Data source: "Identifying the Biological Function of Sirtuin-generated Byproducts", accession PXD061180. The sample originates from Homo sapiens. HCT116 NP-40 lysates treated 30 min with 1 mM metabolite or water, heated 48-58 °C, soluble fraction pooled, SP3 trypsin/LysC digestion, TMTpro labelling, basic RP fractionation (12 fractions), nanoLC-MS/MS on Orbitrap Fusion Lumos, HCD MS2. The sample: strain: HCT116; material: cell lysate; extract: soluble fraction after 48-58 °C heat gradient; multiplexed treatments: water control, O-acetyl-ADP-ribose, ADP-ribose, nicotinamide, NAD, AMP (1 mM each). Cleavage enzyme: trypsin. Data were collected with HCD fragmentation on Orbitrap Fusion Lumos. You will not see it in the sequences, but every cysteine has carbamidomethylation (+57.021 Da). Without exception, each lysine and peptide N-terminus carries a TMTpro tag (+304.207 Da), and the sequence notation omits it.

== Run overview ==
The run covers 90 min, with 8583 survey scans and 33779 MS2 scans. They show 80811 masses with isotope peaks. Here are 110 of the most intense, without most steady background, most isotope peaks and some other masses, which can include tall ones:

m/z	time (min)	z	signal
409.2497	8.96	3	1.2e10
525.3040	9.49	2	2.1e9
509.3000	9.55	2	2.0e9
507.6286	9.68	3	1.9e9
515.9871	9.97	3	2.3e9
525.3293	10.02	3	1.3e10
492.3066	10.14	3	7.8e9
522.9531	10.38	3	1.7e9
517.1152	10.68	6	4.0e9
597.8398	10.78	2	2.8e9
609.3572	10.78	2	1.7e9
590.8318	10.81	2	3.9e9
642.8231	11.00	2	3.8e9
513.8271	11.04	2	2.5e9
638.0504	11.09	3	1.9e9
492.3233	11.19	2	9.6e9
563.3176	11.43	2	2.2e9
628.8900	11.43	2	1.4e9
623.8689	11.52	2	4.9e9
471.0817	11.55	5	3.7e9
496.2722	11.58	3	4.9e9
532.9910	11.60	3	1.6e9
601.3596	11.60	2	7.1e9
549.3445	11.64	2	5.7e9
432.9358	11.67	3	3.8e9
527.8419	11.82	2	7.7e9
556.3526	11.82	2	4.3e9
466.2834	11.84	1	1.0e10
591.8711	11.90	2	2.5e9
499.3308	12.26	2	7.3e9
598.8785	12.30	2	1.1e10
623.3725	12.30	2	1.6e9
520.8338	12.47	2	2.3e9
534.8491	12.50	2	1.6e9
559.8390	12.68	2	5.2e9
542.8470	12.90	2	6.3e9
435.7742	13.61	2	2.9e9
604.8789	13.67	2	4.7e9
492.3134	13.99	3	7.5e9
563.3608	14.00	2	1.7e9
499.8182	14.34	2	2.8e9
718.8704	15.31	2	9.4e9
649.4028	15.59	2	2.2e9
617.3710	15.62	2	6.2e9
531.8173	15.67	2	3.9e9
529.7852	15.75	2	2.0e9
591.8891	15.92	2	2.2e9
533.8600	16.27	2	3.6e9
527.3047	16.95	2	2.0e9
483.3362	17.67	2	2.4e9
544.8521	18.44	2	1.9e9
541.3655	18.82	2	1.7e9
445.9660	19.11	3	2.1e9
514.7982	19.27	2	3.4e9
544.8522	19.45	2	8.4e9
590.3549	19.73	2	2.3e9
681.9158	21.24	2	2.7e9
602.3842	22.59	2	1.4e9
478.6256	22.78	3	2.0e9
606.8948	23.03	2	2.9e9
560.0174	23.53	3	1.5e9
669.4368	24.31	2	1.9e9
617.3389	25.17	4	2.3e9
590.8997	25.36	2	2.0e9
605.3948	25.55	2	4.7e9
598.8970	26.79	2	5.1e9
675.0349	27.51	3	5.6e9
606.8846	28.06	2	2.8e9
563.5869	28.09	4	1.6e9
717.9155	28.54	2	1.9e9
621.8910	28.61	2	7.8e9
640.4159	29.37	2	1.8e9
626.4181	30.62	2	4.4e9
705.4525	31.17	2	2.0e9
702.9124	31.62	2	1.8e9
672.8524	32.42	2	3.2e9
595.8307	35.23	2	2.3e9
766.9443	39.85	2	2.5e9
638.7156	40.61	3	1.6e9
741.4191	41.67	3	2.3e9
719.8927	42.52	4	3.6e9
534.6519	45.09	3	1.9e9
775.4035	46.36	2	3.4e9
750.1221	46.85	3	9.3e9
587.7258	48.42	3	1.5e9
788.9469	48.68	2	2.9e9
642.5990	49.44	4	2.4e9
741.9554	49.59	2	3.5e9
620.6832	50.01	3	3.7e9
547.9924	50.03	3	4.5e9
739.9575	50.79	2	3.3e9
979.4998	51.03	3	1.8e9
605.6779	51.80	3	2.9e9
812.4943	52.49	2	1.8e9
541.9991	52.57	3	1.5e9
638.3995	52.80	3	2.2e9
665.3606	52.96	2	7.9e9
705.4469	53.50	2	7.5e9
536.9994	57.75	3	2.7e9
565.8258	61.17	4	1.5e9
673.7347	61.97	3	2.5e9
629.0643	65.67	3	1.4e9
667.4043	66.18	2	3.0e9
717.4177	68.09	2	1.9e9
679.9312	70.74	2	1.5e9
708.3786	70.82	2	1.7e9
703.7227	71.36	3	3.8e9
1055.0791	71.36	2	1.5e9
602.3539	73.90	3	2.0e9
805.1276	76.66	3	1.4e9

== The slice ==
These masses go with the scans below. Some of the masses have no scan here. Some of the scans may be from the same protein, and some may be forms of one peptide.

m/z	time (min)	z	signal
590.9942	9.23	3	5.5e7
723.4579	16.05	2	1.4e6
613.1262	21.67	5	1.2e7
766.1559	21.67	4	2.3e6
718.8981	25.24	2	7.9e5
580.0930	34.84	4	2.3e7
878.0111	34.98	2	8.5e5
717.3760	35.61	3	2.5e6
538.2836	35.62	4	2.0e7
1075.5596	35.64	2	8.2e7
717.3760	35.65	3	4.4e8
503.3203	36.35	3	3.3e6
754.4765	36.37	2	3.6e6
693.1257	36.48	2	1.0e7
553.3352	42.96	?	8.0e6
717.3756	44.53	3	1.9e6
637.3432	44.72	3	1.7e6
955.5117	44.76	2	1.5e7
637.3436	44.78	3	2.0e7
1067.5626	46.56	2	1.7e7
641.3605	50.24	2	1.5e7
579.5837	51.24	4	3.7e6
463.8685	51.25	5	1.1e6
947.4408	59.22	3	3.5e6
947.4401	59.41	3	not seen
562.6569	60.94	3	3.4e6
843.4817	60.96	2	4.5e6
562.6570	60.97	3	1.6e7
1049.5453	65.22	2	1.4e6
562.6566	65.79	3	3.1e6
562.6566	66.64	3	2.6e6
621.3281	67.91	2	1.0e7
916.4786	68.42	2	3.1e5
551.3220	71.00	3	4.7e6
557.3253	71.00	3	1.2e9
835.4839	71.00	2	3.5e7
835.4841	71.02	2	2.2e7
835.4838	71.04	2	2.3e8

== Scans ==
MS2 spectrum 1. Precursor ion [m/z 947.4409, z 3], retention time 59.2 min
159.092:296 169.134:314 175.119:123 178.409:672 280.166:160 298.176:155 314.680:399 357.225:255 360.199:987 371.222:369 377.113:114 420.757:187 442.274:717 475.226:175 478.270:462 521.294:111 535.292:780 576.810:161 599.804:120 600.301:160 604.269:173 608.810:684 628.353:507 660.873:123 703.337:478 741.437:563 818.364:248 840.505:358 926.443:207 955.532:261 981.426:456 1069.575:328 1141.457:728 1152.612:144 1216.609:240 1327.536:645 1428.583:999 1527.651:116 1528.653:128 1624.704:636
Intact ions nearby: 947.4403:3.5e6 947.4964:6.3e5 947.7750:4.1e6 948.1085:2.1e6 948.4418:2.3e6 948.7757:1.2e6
Peptide matches:
1. HWIVDNM[Oxidation]PVTWCYDVEDGQR [99%]
From: Transmembrane 9 superfamily member 2 (TM9SF2, Q99805)
Annotation: [(159.092, "W immonium"), (175.119, "y1"), (280.166, "internal PVT-H2O"), (298.176, "internal PVT"), (314.680, "b2++"), (360.199, "y3"), (371.222, "b3++"), (377.113, "internal DNM[Oxidation]"), (420.757, "b4++"), (442.274, "b1"), (475.226, "y4"), (478.270, "b5++"), (535.292, "b6++"), (599.804, "b7-H2O++"), (600.301, "b7-NH3++"), (604.269, "y5"), (608.810, "b7++"), (628.353, "b2"), (703.337, "y6"), (741.437, "b3"), (818.364, "y7"), (840.505, "b4"), (955.532, "b5"), (981.426, "y8"), (1069.575, "b6"), (1141.457, "y9"), (1152.612, "b7-CH4SO"), (1216.609, "b7"), (1327.536, "y10"), (1428.583, "y11"), (1527.651, "y12"), (1528.653, "y12 13C"), (1624.704, "y13")]

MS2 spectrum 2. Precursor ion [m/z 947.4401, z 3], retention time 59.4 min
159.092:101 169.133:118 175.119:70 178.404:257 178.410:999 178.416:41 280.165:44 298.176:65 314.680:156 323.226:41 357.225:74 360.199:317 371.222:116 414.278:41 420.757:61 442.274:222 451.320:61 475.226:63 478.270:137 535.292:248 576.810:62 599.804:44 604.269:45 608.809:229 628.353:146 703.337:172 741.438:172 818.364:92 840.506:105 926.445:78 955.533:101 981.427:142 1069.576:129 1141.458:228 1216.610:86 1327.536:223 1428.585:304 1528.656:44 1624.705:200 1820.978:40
Same precursor as scan 1 and at about the same time. Shared peaks include that scan's y5, y6, y7, y8, y9, y10, y11 and y13.
Peptide matches:
1. HWIVDNM[Oxidation]PVTWCYDVEDGQR [99%]
From: Transmembrane 9 superfamily member 2 (TM9SF2, Q99805)
Annotation: [(159.092, "W immonium"), (175.119, "y1"), (280.165, "internal PVT-H2O"), (298.176, "internal PVT"), (314.680, "b2++"), (360.199, "y3"), (371.222, "b3++"), (414.278, "a1"), (420.757, "b4++"), (442.274, "b1"), (475.226, "y4"), (478.270, "b5++"), (535.292, "b6++"), (599.804, "b7-H2O++"), (604.269, "y5"), (608.809, "b7++"), (628.353, "b2"), (703.337, "y6"), (741.438, "b3"), (818.364, "y7"), (840.506, "b4"), (955.533, "b5"), (981.427, "y8"), (1069.576, "b6"), (1141.458, "y9"), (1216.610, "b7"), (1327.536, "y10"), (1428.585, "y11"), (1624.705, "y13")]

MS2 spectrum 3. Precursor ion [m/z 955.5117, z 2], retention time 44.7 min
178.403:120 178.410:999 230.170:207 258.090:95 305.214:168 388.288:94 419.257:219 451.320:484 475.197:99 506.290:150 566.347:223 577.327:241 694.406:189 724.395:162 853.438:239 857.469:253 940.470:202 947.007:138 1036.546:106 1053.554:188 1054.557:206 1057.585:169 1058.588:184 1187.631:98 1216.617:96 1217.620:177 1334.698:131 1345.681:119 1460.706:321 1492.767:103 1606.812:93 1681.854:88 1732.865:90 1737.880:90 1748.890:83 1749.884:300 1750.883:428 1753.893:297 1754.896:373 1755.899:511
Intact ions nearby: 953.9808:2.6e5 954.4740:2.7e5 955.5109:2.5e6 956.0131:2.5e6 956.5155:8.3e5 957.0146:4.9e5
Peptide matches:
1. NSAFESLYQDK [99%]
From: U5 small nuclear ribonucleoprotein 200 kDa helicase (SNRNP200, O75643)
Annotation: [(305.214, "whole tag"), (419.257, "b1"), (451.320, "y1"), (506.290, "b2"), (566.347, "y2"), (577.327, "b3"), (694.406, "y3"), (724.395, "b4"), (853.438, "b5"), (857.469, "y4"), (940.470, "b6"), (1053.554, "b7"), (1054.557, "b7 13C"), (1057.585, "y6"), (1058.588, "y6 13C"), (1216.617, "b8")]

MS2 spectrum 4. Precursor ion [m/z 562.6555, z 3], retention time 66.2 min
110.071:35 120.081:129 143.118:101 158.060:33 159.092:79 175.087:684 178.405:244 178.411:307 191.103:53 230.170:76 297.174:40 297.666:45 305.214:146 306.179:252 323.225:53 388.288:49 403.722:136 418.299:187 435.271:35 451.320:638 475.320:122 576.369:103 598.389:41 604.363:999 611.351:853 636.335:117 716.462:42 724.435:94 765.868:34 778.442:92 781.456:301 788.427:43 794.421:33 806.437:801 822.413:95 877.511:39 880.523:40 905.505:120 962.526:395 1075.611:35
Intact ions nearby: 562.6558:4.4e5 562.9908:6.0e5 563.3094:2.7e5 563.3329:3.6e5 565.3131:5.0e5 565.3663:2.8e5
Peptide matches:
1. LGEW[Oxidation]VGLCK [90%]
From: Small ribosomal subunit protein eS12 (RPS12, P25398)
Annotation: [(159.092, "W immonium"), (297.666, "y2-NH3++"), (305.214, "whole tag"), (306.179, "y2++"), (418.299, "b1"), (451.320, "y1"), (475.320, "b2"), (576.369, "a3"), (604.363, "b3"), (611.351, "y2"), (724.435, "y3"), (778.442, "a4"), (781.456, "y4"), (788.427, "b4-H2O"), (806.437, "b4"), (877.511, "a5"), (880.523, "y5"), (905.505, "b5"), (962.526, "b6"), (1075.611, "b7")]

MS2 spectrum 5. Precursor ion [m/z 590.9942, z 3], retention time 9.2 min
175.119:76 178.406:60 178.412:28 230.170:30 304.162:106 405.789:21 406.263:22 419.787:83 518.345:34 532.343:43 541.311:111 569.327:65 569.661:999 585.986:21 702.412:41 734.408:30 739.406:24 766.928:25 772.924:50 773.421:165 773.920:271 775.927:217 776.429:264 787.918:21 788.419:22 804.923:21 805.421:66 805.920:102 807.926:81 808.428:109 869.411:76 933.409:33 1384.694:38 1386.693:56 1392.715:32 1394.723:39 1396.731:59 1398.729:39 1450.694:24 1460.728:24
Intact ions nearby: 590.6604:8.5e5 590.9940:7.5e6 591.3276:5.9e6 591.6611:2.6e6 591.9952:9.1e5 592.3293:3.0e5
Peptide matches:
1. TKPQM[Oxidation]QEER [90%]
From: U5 small nuclear ribonucleoprotein 200 kDa helicase (SNRNP200, O75643)
Annotation: [(175.119, "y1"), (304.162, "y2"), (406.263, "b1"), (419.787, "b2++"), (532.343, "b4++"), (569.661, "precursor-CH4SO+++"), (734.408, "b7++"), (869.411, "y7-CH4SO"), (933.409, "y7")]

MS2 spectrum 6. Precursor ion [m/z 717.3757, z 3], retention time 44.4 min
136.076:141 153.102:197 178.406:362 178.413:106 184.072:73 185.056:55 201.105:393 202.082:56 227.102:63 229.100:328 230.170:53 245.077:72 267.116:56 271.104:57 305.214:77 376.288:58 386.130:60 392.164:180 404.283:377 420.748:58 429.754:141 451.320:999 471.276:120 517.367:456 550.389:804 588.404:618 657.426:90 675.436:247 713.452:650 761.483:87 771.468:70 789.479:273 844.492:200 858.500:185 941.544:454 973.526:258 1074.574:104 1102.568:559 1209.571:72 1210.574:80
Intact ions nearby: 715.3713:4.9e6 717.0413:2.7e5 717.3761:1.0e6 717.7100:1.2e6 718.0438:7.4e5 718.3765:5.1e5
Peptide matches:
1. VLASNCDEPM[Oxidation]YVK [55%]
2. VLASNCDEP[Oxidation]MYVK [45%]
From: Small ribosomal subunit protein eS12 (RPS12, P25398)
Annotation (best match): [(136.076, "Y immonium"), (184.072, "internal SN-H2O"), (202.082, "internal SN"), (227.102, "internal EP"), (245.077, "internal DE"), (305.214, "whole tag"), (376.288, "a1"), (404.283, "b1"), (451.320, "y1"), (517.367, "b2"), (550.389, "y2"), (588.404, "b3"), (657.426, "b4-H2O"), (675.436, "b4"), (713.452, "y3"), (761.483, "a5"), (771.468, "b5-H2O"), (789.479, "b5")]

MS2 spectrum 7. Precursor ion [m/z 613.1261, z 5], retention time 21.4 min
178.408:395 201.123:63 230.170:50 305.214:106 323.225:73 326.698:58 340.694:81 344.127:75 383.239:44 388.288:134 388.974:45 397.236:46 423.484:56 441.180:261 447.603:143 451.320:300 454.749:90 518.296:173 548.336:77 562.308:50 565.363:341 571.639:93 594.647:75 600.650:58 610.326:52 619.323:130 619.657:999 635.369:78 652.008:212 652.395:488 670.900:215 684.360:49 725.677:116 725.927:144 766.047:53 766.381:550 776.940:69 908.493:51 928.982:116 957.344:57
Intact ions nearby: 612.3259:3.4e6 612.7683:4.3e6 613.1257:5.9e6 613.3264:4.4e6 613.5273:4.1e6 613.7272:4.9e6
Peptide matches:
1. HTHIDKPDCSGPPMDISNK [99%]
From: Transmembrane 9 superfamily member 2 (TM9SF2, Q99805)
Annotation: [(201.123, "internal IS"), (305.214, "whole tag"), (326.698, "y3++"), (340.694, "b3++"), (344.127, "internal PMD"), (397.236, "b4++"), (441.180, "internal PPMD"), (447.603, "b6+++"), (451.320, "y1"), (454.749, "b5++"), (518.296, "b8+++"), (548.336, "y2-NH3"), (565.363, "y2"), (571.639, "b9+++"), (600.650, "b10+++"), (619.657, "b11+++"), (635.369, "y3-NH3"), (652.008, "b12+++"), (652.395, "y3"), (670.900, "b6++"), (684.360, "b13+++"), (766.381, "b15+++"), (776.940, "b8++"), (908.493, "b5"), (928.982, "b11++")]

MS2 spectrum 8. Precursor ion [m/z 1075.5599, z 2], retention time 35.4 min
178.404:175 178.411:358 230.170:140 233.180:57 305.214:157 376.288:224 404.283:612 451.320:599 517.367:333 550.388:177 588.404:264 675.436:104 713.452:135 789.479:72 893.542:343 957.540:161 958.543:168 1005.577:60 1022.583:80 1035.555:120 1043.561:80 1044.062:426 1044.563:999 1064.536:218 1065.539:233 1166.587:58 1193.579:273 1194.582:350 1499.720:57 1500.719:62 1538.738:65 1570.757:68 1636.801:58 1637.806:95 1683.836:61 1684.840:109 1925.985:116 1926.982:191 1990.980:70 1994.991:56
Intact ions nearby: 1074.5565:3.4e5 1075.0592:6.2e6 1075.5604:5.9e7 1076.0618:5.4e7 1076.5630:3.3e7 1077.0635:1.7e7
Peptide matches:
1. VLASNCDEPM[Oxidation]YVK [95%]
From: Small ribosomal subunit protein eS12 (RPS12, P25398)
Annotation: [(305.214, "whole tag"), (376.288, "a1"), (404.283, "b1"), (451.320, "y1"), (517.367, "b2"), (550.388, "y2"), (588.404, "b3"), (675.436, "b4"), (713.452, "y3"), (789.479, "b5"), (893.542, "y5-CH4SO"), (957.540, "y5"), (958.543, "y5 13C"), (1022.583, "y6-CH4SO"), (1043.561, "precursor-CH4SO++"), (1064.536, "b7"), (1065.539, "b7 13C"), (1193.579, "b8"), (1194.582, "b8 13C")]

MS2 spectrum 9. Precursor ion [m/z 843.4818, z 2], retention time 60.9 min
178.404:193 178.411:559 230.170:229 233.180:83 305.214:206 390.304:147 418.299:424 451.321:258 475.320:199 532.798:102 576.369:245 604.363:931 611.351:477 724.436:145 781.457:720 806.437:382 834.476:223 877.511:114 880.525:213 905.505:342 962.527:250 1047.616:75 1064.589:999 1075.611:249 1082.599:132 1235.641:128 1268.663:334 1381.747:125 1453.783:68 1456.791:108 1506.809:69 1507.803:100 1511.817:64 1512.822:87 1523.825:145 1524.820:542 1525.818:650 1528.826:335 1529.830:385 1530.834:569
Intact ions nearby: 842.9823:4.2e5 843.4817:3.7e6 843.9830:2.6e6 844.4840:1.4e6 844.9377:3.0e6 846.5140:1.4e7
Same neutral mass as scan 4, at another charge, but 5 min earlier. Recurring here: scan 4's b5, b6, b7, y1, y2, y3, y4 and y5.
Peptide matches:
1. LGEW[Oxidation]VGLCK [90%]
From: Small ribosomal subunit protein eS12 (RPS12, P25398)
Annotation: [(305.214, "whole tag"), (390.304, "a1"), (418.299, "b1"), (451.321, "y1"), (475.320, "b2"), (576.369, "a3"), (604.363, "b3"), (611.351, "y2"), (724.436, "y3"), (781.457, "y4"), (806.437, "b4"), (834.476, "precursor-H2O++"), (877.511, "a5"), (880.525, "y5"), (905.505, "b5"), (962.527, "b6"), (1047.616, "a7"), (1075.611, "b7"), (1082.599, "y6"), (1235.641, "b8"), (1268.663, "y8")]

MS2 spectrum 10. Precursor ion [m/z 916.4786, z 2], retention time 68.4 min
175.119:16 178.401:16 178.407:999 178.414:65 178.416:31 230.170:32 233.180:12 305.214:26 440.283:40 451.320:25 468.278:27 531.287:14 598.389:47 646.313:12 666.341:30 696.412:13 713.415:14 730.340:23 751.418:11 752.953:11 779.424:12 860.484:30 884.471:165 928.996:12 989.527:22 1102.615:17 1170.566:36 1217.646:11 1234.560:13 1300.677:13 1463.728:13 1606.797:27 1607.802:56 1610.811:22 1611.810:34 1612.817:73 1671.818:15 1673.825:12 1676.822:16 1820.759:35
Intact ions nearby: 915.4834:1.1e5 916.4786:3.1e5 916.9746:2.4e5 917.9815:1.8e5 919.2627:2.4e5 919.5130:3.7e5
Peptide matches:
1. YM[Oxidation]DIEFDFK [90%]
From: Unconventional myosin-Ib (MYO1B, O43795) (or a close relative)
Annotation: [(305.214, "whole tag"), (440.283, "a1"), (451.320, "y1"), (468.278, "b1"), (598.389, "y2"), (666.341, "b3-CH4SO"), (713.415, "y3"), (730.340, "b3"), (779.424, "b4-CH4SO"), (860.484, "y4"), (884.471, "precursor-CH4SO++"), (989.527, "y5"), (1102.615, "y6"), (1170.566, "b7-CH4SO"), (1217.646, "y7"), (1234.560, "b7"), (1300.677, "y8-CH4SO")]

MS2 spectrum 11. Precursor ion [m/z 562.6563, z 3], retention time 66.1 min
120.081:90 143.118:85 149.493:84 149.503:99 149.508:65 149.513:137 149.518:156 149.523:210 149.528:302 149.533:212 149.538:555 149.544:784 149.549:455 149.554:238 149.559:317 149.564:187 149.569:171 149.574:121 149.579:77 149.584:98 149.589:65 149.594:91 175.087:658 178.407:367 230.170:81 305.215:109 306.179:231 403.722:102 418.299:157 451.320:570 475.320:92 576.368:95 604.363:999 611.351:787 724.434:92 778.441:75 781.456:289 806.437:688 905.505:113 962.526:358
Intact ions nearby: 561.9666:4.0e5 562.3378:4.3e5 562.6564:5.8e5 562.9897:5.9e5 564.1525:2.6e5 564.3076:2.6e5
The same neutral mass as scan 9, at another charge, but 5 min later. Shared peaks include scan 9's b3, b4, b5, b6, y1, y2, y3 and y4.
Peptide matches:
1. LGEW[Oxidation]VGLCK [90%]
From: Small ribosomal subunit protein eS12 (RPS12, P25398)
Annotation: [(305.215, "whole tag"), (306.179, "y2++"), (418.299, "b1"), (451.320, "y1"), (475.320, "b2"), (576.368, "a3"), (604.363, "b3"), (611.351, "y2"), (724.434, "y3"), (778.441, "a4"), (781.456, "y4"), (806.437, "b4"), (905.505, "b5"), (962.526, "b6")]

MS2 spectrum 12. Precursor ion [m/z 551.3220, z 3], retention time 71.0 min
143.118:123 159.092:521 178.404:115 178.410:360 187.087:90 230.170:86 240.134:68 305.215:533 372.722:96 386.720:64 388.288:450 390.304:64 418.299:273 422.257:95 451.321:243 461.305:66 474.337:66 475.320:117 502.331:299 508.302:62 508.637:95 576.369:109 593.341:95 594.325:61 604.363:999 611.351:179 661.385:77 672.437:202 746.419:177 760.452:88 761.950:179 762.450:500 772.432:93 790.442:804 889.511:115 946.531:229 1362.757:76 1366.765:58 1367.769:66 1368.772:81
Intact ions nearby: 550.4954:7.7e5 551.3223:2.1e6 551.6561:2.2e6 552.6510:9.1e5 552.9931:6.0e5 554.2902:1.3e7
Peptide matches: unknown

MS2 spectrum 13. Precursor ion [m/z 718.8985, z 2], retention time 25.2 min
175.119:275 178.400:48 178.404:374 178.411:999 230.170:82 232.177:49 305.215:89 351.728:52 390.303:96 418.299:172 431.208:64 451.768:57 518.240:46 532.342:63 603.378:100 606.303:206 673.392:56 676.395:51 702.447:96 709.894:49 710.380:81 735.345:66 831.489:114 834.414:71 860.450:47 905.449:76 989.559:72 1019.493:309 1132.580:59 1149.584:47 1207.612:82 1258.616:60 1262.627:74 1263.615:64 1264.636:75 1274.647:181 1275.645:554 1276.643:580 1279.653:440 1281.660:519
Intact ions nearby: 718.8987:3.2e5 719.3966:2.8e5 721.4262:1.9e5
Peptide matches:
1. INAVEASCIR [99%]
From: Pyrroline-5-carboxylate reductase 1, mitochondrial (PYCR1, P32322) (or a close relative)
Annotation: [(175.119, "y1"), (305.215, "whole tag"), (390.303, "a1"), (418.299, "b1"), (431.208, "y3-NH3"), (518.240, "y4-NH3"), (532.342, "b2"), (603.378, "b3"), (606.303, "y5"), (702.447, "b4"), (709.894, "precursor-H2O++"), (710.380, "precursor-NH3++"), (735.345, "y6"), (831.489, "b5"), (834.414, "y7"), (905.449, "y8"), (989.559, "b7"), (1019.493, "y9"), (1149.584, "b8")]

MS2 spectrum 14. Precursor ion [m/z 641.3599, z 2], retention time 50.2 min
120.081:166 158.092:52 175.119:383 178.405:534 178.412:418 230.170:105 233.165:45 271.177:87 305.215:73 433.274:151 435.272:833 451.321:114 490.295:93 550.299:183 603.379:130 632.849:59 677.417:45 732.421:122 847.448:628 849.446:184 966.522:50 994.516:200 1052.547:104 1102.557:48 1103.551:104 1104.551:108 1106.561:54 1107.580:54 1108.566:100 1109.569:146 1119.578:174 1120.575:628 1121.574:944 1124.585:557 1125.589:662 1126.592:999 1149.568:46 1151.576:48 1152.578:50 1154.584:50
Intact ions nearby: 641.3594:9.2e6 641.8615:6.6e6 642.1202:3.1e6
Peptide matches:
1. QGLEDFLR [99%]
From: Sorting nexin-10 (SNX10, Q9Y5X0)
Annotation: [(120.081, "F immonium"), (158.092, "y1-NH3"), (175.119, "y1"), (271.177, "y2-NH3"), (305.215, "whole tag"), (433.274, "b1"), (435.272, "y3"), (490.295, "b2"), (550.299, "y4"), (603.379, "b3"), (632.849, "precursor-NH3++"), (732.421, "b4"), (847.448, "b5"), (849.446, "y7"), (966.522, "a6"), (994.516, "b6")]

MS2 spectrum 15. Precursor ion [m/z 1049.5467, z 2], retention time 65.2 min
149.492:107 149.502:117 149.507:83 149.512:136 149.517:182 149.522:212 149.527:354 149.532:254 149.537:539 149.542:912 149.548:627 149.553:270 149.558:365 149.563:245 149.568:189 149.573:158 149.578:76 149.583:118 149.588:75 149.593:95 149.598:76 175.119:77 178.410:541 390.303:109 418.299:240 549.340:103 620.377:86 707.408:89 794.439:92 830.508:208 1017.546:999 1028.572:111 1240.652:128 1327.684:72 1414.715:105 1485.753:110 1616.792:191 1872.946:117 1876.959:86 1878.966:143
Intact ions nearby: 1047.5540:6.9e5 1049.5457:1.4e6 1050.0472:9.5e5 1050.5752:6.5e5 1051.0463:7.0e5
Peptide matches:
1. IMASSPDM[Oxidation]DLATVSALR [90%]
From: Pyrroline-5-carboxylate reductase 1, mitochondrial (PYCR1, P32322)
Annotation: [(175.119, "y1"), (390.303, "a1"), (418.299, "b1"), (549.340, "b2"), (620.377, "b3"), (707.408, "b4"), (794.439, "b5"), (830.508, "y8"), (1017.546, "precursor-CH4SO++"), (1028.572, "y10-CH4SO"), (1240.652, "y12-CH4SO"), (1327.684, "y13-CH4SO"), (1414.715, "y14-CH4SO"), (1485.753, "y15-CH4SO"), (1616.792, "y16-CH4SO")]

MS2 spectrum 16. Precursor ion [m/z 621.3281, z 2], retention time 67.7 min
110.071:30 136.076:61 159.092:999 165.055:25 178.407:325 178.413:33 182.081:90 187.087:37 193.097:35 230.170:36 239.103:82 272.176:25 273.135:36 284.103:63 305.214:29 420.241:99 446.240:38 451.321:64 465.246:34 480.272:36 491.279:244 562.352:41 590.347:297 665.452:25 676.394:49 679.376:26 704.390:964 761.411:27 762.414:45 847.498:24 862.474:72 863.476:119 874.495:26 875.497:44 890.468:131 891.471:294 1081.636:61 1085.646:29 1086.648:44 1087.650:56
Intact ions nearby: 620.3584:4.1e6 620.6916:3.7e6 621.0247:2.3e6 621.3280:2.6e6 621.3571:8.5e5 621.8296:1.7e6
Peptide matches:
1. DAVNWLGY [99%]
From: U5 small nuclear ribonucleoprotein 200 kDa helicase (SNRNP200, O75643)
Annotation: [(136.076, "Y immonium"), (159.092, "W immonium"), (182.081, "y1"), (239.103, "y2"), (305.214, "whole tag"), (420.241, "b1"), (491.279, "b2"), (562.352, "a3"), (590.347, "b3"), (676.394, "a4"), (704.390, "b4"), (862.474, "a5"), (890.468, "b5")]

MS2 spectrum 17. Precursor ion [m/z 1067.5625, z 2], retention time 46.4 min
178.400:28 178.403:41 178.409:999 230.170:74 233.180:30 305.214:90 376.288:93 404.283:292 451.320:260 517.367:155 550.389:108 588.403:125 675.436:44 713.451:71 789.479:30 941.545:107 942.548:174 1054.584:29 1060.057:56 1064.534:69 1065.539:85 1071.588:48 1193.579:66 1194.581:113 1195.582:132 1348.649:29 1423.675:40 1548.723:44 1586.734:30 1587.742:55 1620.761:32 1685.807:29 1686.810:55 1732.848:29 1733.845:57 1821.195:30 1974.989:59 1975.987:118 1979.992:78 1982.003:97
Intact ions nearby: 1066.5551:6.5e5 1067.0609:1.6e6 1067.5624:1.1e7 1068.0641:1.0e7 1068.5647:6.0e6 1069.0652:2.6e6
Compared with scan 8, this peptide measures about 15.99 Da lighter. Recurring here: scan 8's b3, b4, b5, b7, b8, y1, y2 and y3. Shifted by that mass: that scan's y5 to 941.545.
Peptide matches:
1. VLASNCDEPMYVK [99%]
From: Small ribosomal subunit protein eS12 (RPS12, P25398)
Annotation: [(305.214, "whole tag"), (376.288, "a1"), (404.283, "b1"), (451.320, "y1"), (517.367, "b2"), (550.389, "y2"), (588.403, "b3"), (675.436, "b4"), (713.451, "y3"), (789.479, "b5"), (941.545, "y5"), (1064.534, "b7"), (1065.539, "b7 13C"), (1193.579, "b8")]

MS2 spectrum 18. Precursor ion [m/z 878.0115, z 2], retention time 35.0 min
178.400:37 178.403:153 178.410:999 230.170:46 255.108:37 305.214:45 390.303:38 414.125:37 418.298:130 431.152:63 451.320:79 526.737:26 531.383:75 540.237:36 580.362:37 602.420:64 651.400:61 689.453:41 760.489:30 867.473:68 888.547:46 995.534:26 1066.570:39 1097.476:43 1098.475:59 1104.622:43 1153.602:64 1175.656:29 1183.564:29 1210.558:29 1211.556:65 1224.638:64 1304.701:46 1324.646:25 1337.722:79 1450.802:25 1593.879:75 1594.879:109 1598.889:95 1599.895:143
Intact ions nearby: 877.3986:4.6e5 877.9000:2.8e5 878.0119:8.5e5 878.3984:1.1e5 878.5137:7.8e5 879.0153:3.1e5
Peptide matches:
1. LLASAQSEAEK [99%]
From: U5 small nuclear ribonucleoprotein 200 kDa helicase (SNRNP200, O75643)
Annotation: [(305.214, "whole tag"), (390.303, "a1"), (418.298, "b1"), (451.320, "y1"), (531.383, "b2"), (580.362, "y2"), (602.420, "b3"), (651.400, "y3"), (689.453, "b4"), (760.489, "b5"), (867.473, "y5"), (888.547, "b6"), (995.534, "y6"), (1066.570, "y7"), (1104.622, "b8"), (1153.602, "y8"), (1175.656, "b9"), (1224.638, "y9"), (1304.701, "b10"), (1337.722, "y10")]

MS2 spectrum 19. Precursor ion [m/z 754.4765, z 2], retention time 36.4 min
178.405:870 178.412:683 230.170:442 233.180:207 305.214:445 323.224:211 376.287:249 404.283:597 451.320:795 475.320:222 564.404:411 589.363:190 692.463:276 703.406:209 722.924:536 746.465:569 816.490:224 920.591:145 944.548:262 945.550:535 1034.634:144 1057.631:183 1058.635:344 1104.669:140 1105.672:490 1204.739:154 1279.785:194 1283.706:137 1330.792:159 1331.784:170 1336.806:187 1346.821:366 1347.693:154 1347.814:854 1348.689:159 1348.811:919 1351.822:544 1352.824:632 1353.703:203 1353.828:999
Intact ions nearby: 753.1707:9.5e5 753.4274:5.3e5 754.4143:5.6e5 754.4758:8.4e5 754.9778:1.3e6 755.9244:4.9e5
Peptide matches:
1. VANNLQLK [99%]
From: BLOC-1-related complex subunit 6 (BORCS6, Q96GS4)
Annotation: [(305.214, "whole tag"), (376.287, "a1"), (404.283, "b1"), (451.320, "y1"), (475.320, "b2"), (564.404, "y2"), (589.363, "b3"), (692.463, "y3"), (703.406, "b4"), (816.490, "b5"), (944.548, "b6"), (1057.631, "b7"), (1104.669, "y7")]

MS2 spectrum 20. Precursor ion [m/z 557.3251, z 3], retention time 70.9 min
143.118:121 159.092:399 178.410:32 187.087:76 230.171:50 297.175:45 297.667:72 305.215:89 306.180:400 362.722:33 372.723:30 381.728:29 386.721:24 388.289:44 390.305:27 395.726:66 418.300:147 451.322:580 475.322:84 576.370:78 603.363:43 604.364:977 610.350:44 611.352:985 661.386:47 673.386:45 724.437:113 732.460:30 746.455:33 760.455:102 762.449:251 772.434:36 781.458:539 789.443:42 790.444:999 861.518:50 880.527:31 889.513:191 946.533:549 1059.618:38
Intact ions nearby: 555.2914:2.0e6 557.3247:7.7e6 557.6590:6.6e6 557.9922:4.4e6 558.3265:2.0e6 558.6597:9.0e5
Against scan 4, this peptide measures about 15.99 Da lighter. Recurring here: that scan's b2, b3, y1, y2, y2++, y3, y4 and y5. Moved by the same mass: that scan's b4 to 790.444, b5 to 889.513, b6 to 946.533, b7 to 1059.618.
Peptide matches:
1. LGEWVGLCK [99%]
From: Small ribosomal subunit protein eS12 (RPS12, P25398)
Annotation: [(159.092, "W immonium"), (297.667, "y2-NH3++"), (305.215, "whole tag"), (306.180, "y2++"), (362.722, "y3++"), (390.305, "a1"), (418.300, "b1"), (451.322, "y1"), (475.322, "b2"), (576.370, "a3"), (604.364, "b3"), (611.352, "y2"), (724.437, "y3"), (762.449, "a4"), (772.434, "b4-H2O"), (781.458, "y4"), (790.444, "b4"), (861.518, "a5"), (880.527, "y5"), (889.513, "b5"), (946.533, "b6"), (1059.618, "b7")]

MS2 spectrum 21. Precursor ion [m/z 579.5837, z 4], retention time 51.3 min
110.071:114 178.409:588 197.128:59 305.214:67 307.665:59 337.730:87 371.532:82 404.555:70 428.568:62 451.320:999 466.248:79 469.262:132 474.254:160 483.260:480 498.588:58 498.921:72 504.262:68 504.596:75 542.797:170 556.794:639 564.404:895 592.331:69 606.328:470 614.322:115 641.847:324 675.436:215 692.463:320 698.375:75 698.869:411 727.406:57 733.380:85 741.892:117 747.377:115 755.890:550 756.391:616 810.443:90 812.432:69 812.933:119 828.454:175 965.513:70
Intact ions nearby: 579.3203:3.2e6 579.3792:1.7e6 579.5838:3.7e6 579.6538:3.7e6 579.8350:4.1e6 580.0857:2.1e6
Relative to scan 19, this peptide measures about 807.37 Da heavier. Recurring here: that scan's y1, y2 and y3.
Peptide matches:
1. HGDLTHFVANNLQLK [99%]
From: BLOC-1-related complex subunit 6 (BORCS6, Q96GS4)
Annotation: [(110.071, "H immonium"), (305.214, "whole tag"), (307.665, "b3++"), (371.532, "b7+++"), (404.555, "b8+++"), (451.320, "y1"), (466.248, "b10+++"), (474.254, "b6-H2O++"), (483.260, "b6++"), (504.262, "b11+++"), (504.596, "b11+++ 13C"), (556.794, "b7++"), (564.404, "y2"), (606.328, "b8++"), (614.322, "b3"), (641.847, "b9++"), (675.436, "y3-NH3"), (692.463, "y3"), (698.869, "b10++"), (727.406, "b4"), (747.377, "b11-NH3++"), (755.890, "b11++"), (756.391, "b11++ 13C"), (810.443, "b5-H2O"), (812.432, "b12++"), (812.933, "b12++ 13C"), (828.454, "b5"), (965.513, "b6")]

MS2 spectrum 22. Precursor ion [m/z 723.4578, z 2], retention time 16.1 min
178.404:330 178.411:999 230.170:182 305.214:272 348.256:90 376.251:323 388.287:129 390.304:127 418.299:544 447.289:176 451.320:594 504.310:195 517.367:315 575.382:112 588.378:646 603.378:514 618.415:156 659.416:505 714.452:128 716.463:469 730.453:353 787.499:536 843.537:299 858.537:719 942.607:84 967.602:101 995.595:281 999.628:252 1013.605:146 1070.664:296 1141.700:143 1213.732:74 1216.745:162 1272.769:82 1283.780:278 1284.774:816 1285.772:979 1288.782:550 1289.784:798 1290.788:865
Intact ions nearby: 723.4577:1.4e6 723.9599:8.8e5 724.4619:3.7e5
Peptide matches:
1. AAGVLAAHK [99%]
From: Pyrroline-5-carboxylate reductase 1, mitochondrial (PYCR1, P32322)
Annotation: [(305.214, "whole tag"), (348.256, "a1"), (376.251, "b1"), (447.289, "b2"), (451.320, "y1"), (504.310, "b3"), (575.382, "a4"), (588.378, "y2"), (603.378, "b4"), (659.416, "y3"), (714.452, "precursor-H2O++"), (716.463, "b5"), (730.453, "y4"), (787.499, "b6"), (843.537, "y5"), (858.537, "b7"), (942.607, "y6"), (967.602, "a8"), (995.595, "b8"), (999.628, "y7"), (1070.664, "y8")]

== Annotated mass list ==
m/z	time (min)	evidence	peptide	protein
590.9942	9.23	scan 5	TKPQM[Oxidation]QEER	SNRNP200
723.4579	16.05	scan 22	AAGVLAAHK	PYCR1
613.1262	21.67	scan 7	HTHIDKPDCSGPPMDISNK	TM9SF2
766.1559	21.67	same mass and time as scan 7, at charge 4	HTHIDKPDCSGPPMDISNK	TM9SF2
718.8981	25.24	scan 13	INAVEASCIR	PYCR1 (or a close relative)
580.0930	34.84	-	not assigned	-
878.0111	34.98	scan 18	LLASAQSEAEK	SNRNP200
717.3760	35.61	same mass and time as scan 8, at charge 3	VLASNCDEPM[Oxidation]YVK	RPS12
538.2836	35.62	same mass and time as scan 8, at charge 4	VLASNCDEPM[Oxidation]YVK	RPS12
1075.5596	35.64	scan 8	VLASNCDEPM[Oxidation]YVK	RPS12
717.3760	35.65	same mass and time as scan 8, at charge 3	VLASNCDEPM[Oxidation]YVK	RPS12
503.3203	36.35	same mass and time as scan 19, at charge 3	VANNLQLK	BORCS6
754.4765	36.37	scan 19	VANNLQLK	BORCS6
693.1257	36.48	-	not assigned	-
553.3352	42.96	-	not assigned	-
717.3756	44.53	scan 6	VLASNCDEPM[Oxidation]YVK (site uncertain)	RPS12
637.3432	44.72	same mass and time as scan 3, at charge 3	NSAFESLYQDK	SNRNP200
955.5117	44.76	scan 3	NSAFESLYQDK	SNRNP200
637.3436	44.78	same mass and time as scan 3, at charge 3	NSAFESLYQDK	SNRNP200
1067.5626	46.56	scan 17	VLASNCDEPMYVK	RPS12
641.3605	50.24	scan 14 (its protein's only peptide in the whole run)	QGLEDFLR	SNX10 (rests on one peptide)
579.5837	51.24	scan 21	HGDLTHFVANNLQLK	BORCS6
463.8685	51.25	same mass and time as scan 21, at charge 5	HGDLTHFVANNLQLK	BORCS6
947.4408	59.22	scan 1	HWIVDNM[Oxidation]PVTWCYDVEDGQR	TM9SF2
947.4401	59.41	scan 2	HWIVDNM[Oxidation]PVTWCYDVEDGQR	TM9SF2
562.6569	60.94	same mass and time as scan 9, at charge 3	LGEW[Oxidation]VGLCK	RPS12
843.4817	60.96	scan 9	LGEW[Oxidation]VGLCK	RPS12
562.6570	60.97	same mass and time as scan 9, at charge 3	LGEW[Oxidation]VGLCK	RPS12
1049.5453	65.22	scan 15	IMASSPDM[Oxidation]DLATVSALR	PYCR1
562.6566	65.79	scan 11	LGEW[Oxidation]VGLCK	RPS12
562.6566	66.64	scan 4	LGEW[Oxidation]VGLCK	RPS12
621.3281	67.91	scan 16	DAVNWLGY	SNRNP200
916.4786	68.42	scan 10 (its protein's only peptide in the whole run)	YM[Oxidation]DIEFDFK	MYO1B (or a close relative) (rests on one peptide)
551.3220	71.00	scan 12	not assigned	-
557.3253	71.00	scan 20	LGEWVGLCK	RPS12
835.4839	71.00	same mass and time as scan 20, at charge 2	LGEWVGLCK	RPS12
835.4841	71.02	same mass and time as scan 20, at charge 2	LGEWVGLCK	RPS12
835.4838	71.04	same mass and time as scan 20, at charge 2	LGEWVGLCK	RPS12

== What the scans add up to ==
- Scans 1, 2 and 7: 2 peptides of Transmembrane 9 superfamily member 2 (TM9SF2, Q99805). These scans cover residues 153-172 and 242-260 of its 663 residues.
- Scans 3, 5, 16 and 18: 4 peptides of U5 small nuclear ribonucleoprotein 200 kDa helicase (SNRNP200, O75643). These scans cover residues 59-67, 333-343, 915-922 and 1314-1324 of its 2136 residues.
- Scans 4, 6, 8, 9, 11, 17 and 20: 2 peptides of Small ribosomal subunit protein eS12 (RPS12, P25398). These scans cover residues 51-63 and 85-93 of its 132 residues.
- Scans 13, 15 and 22: 3 peptides of Pyrroline-5-carboxylate reductase 1, mitochondrial (PYCR1, P32322). These scans cover residues 21-46 and 255-264 of its 319 residues. 1 of the peptides could also come from a close relative.
- Scans 19 and 21: 2 peptides of BLOC-1-related complex subunit 6 (BORCS6, Q96GS4). These scans cover residues 210-224 of its 357 residues.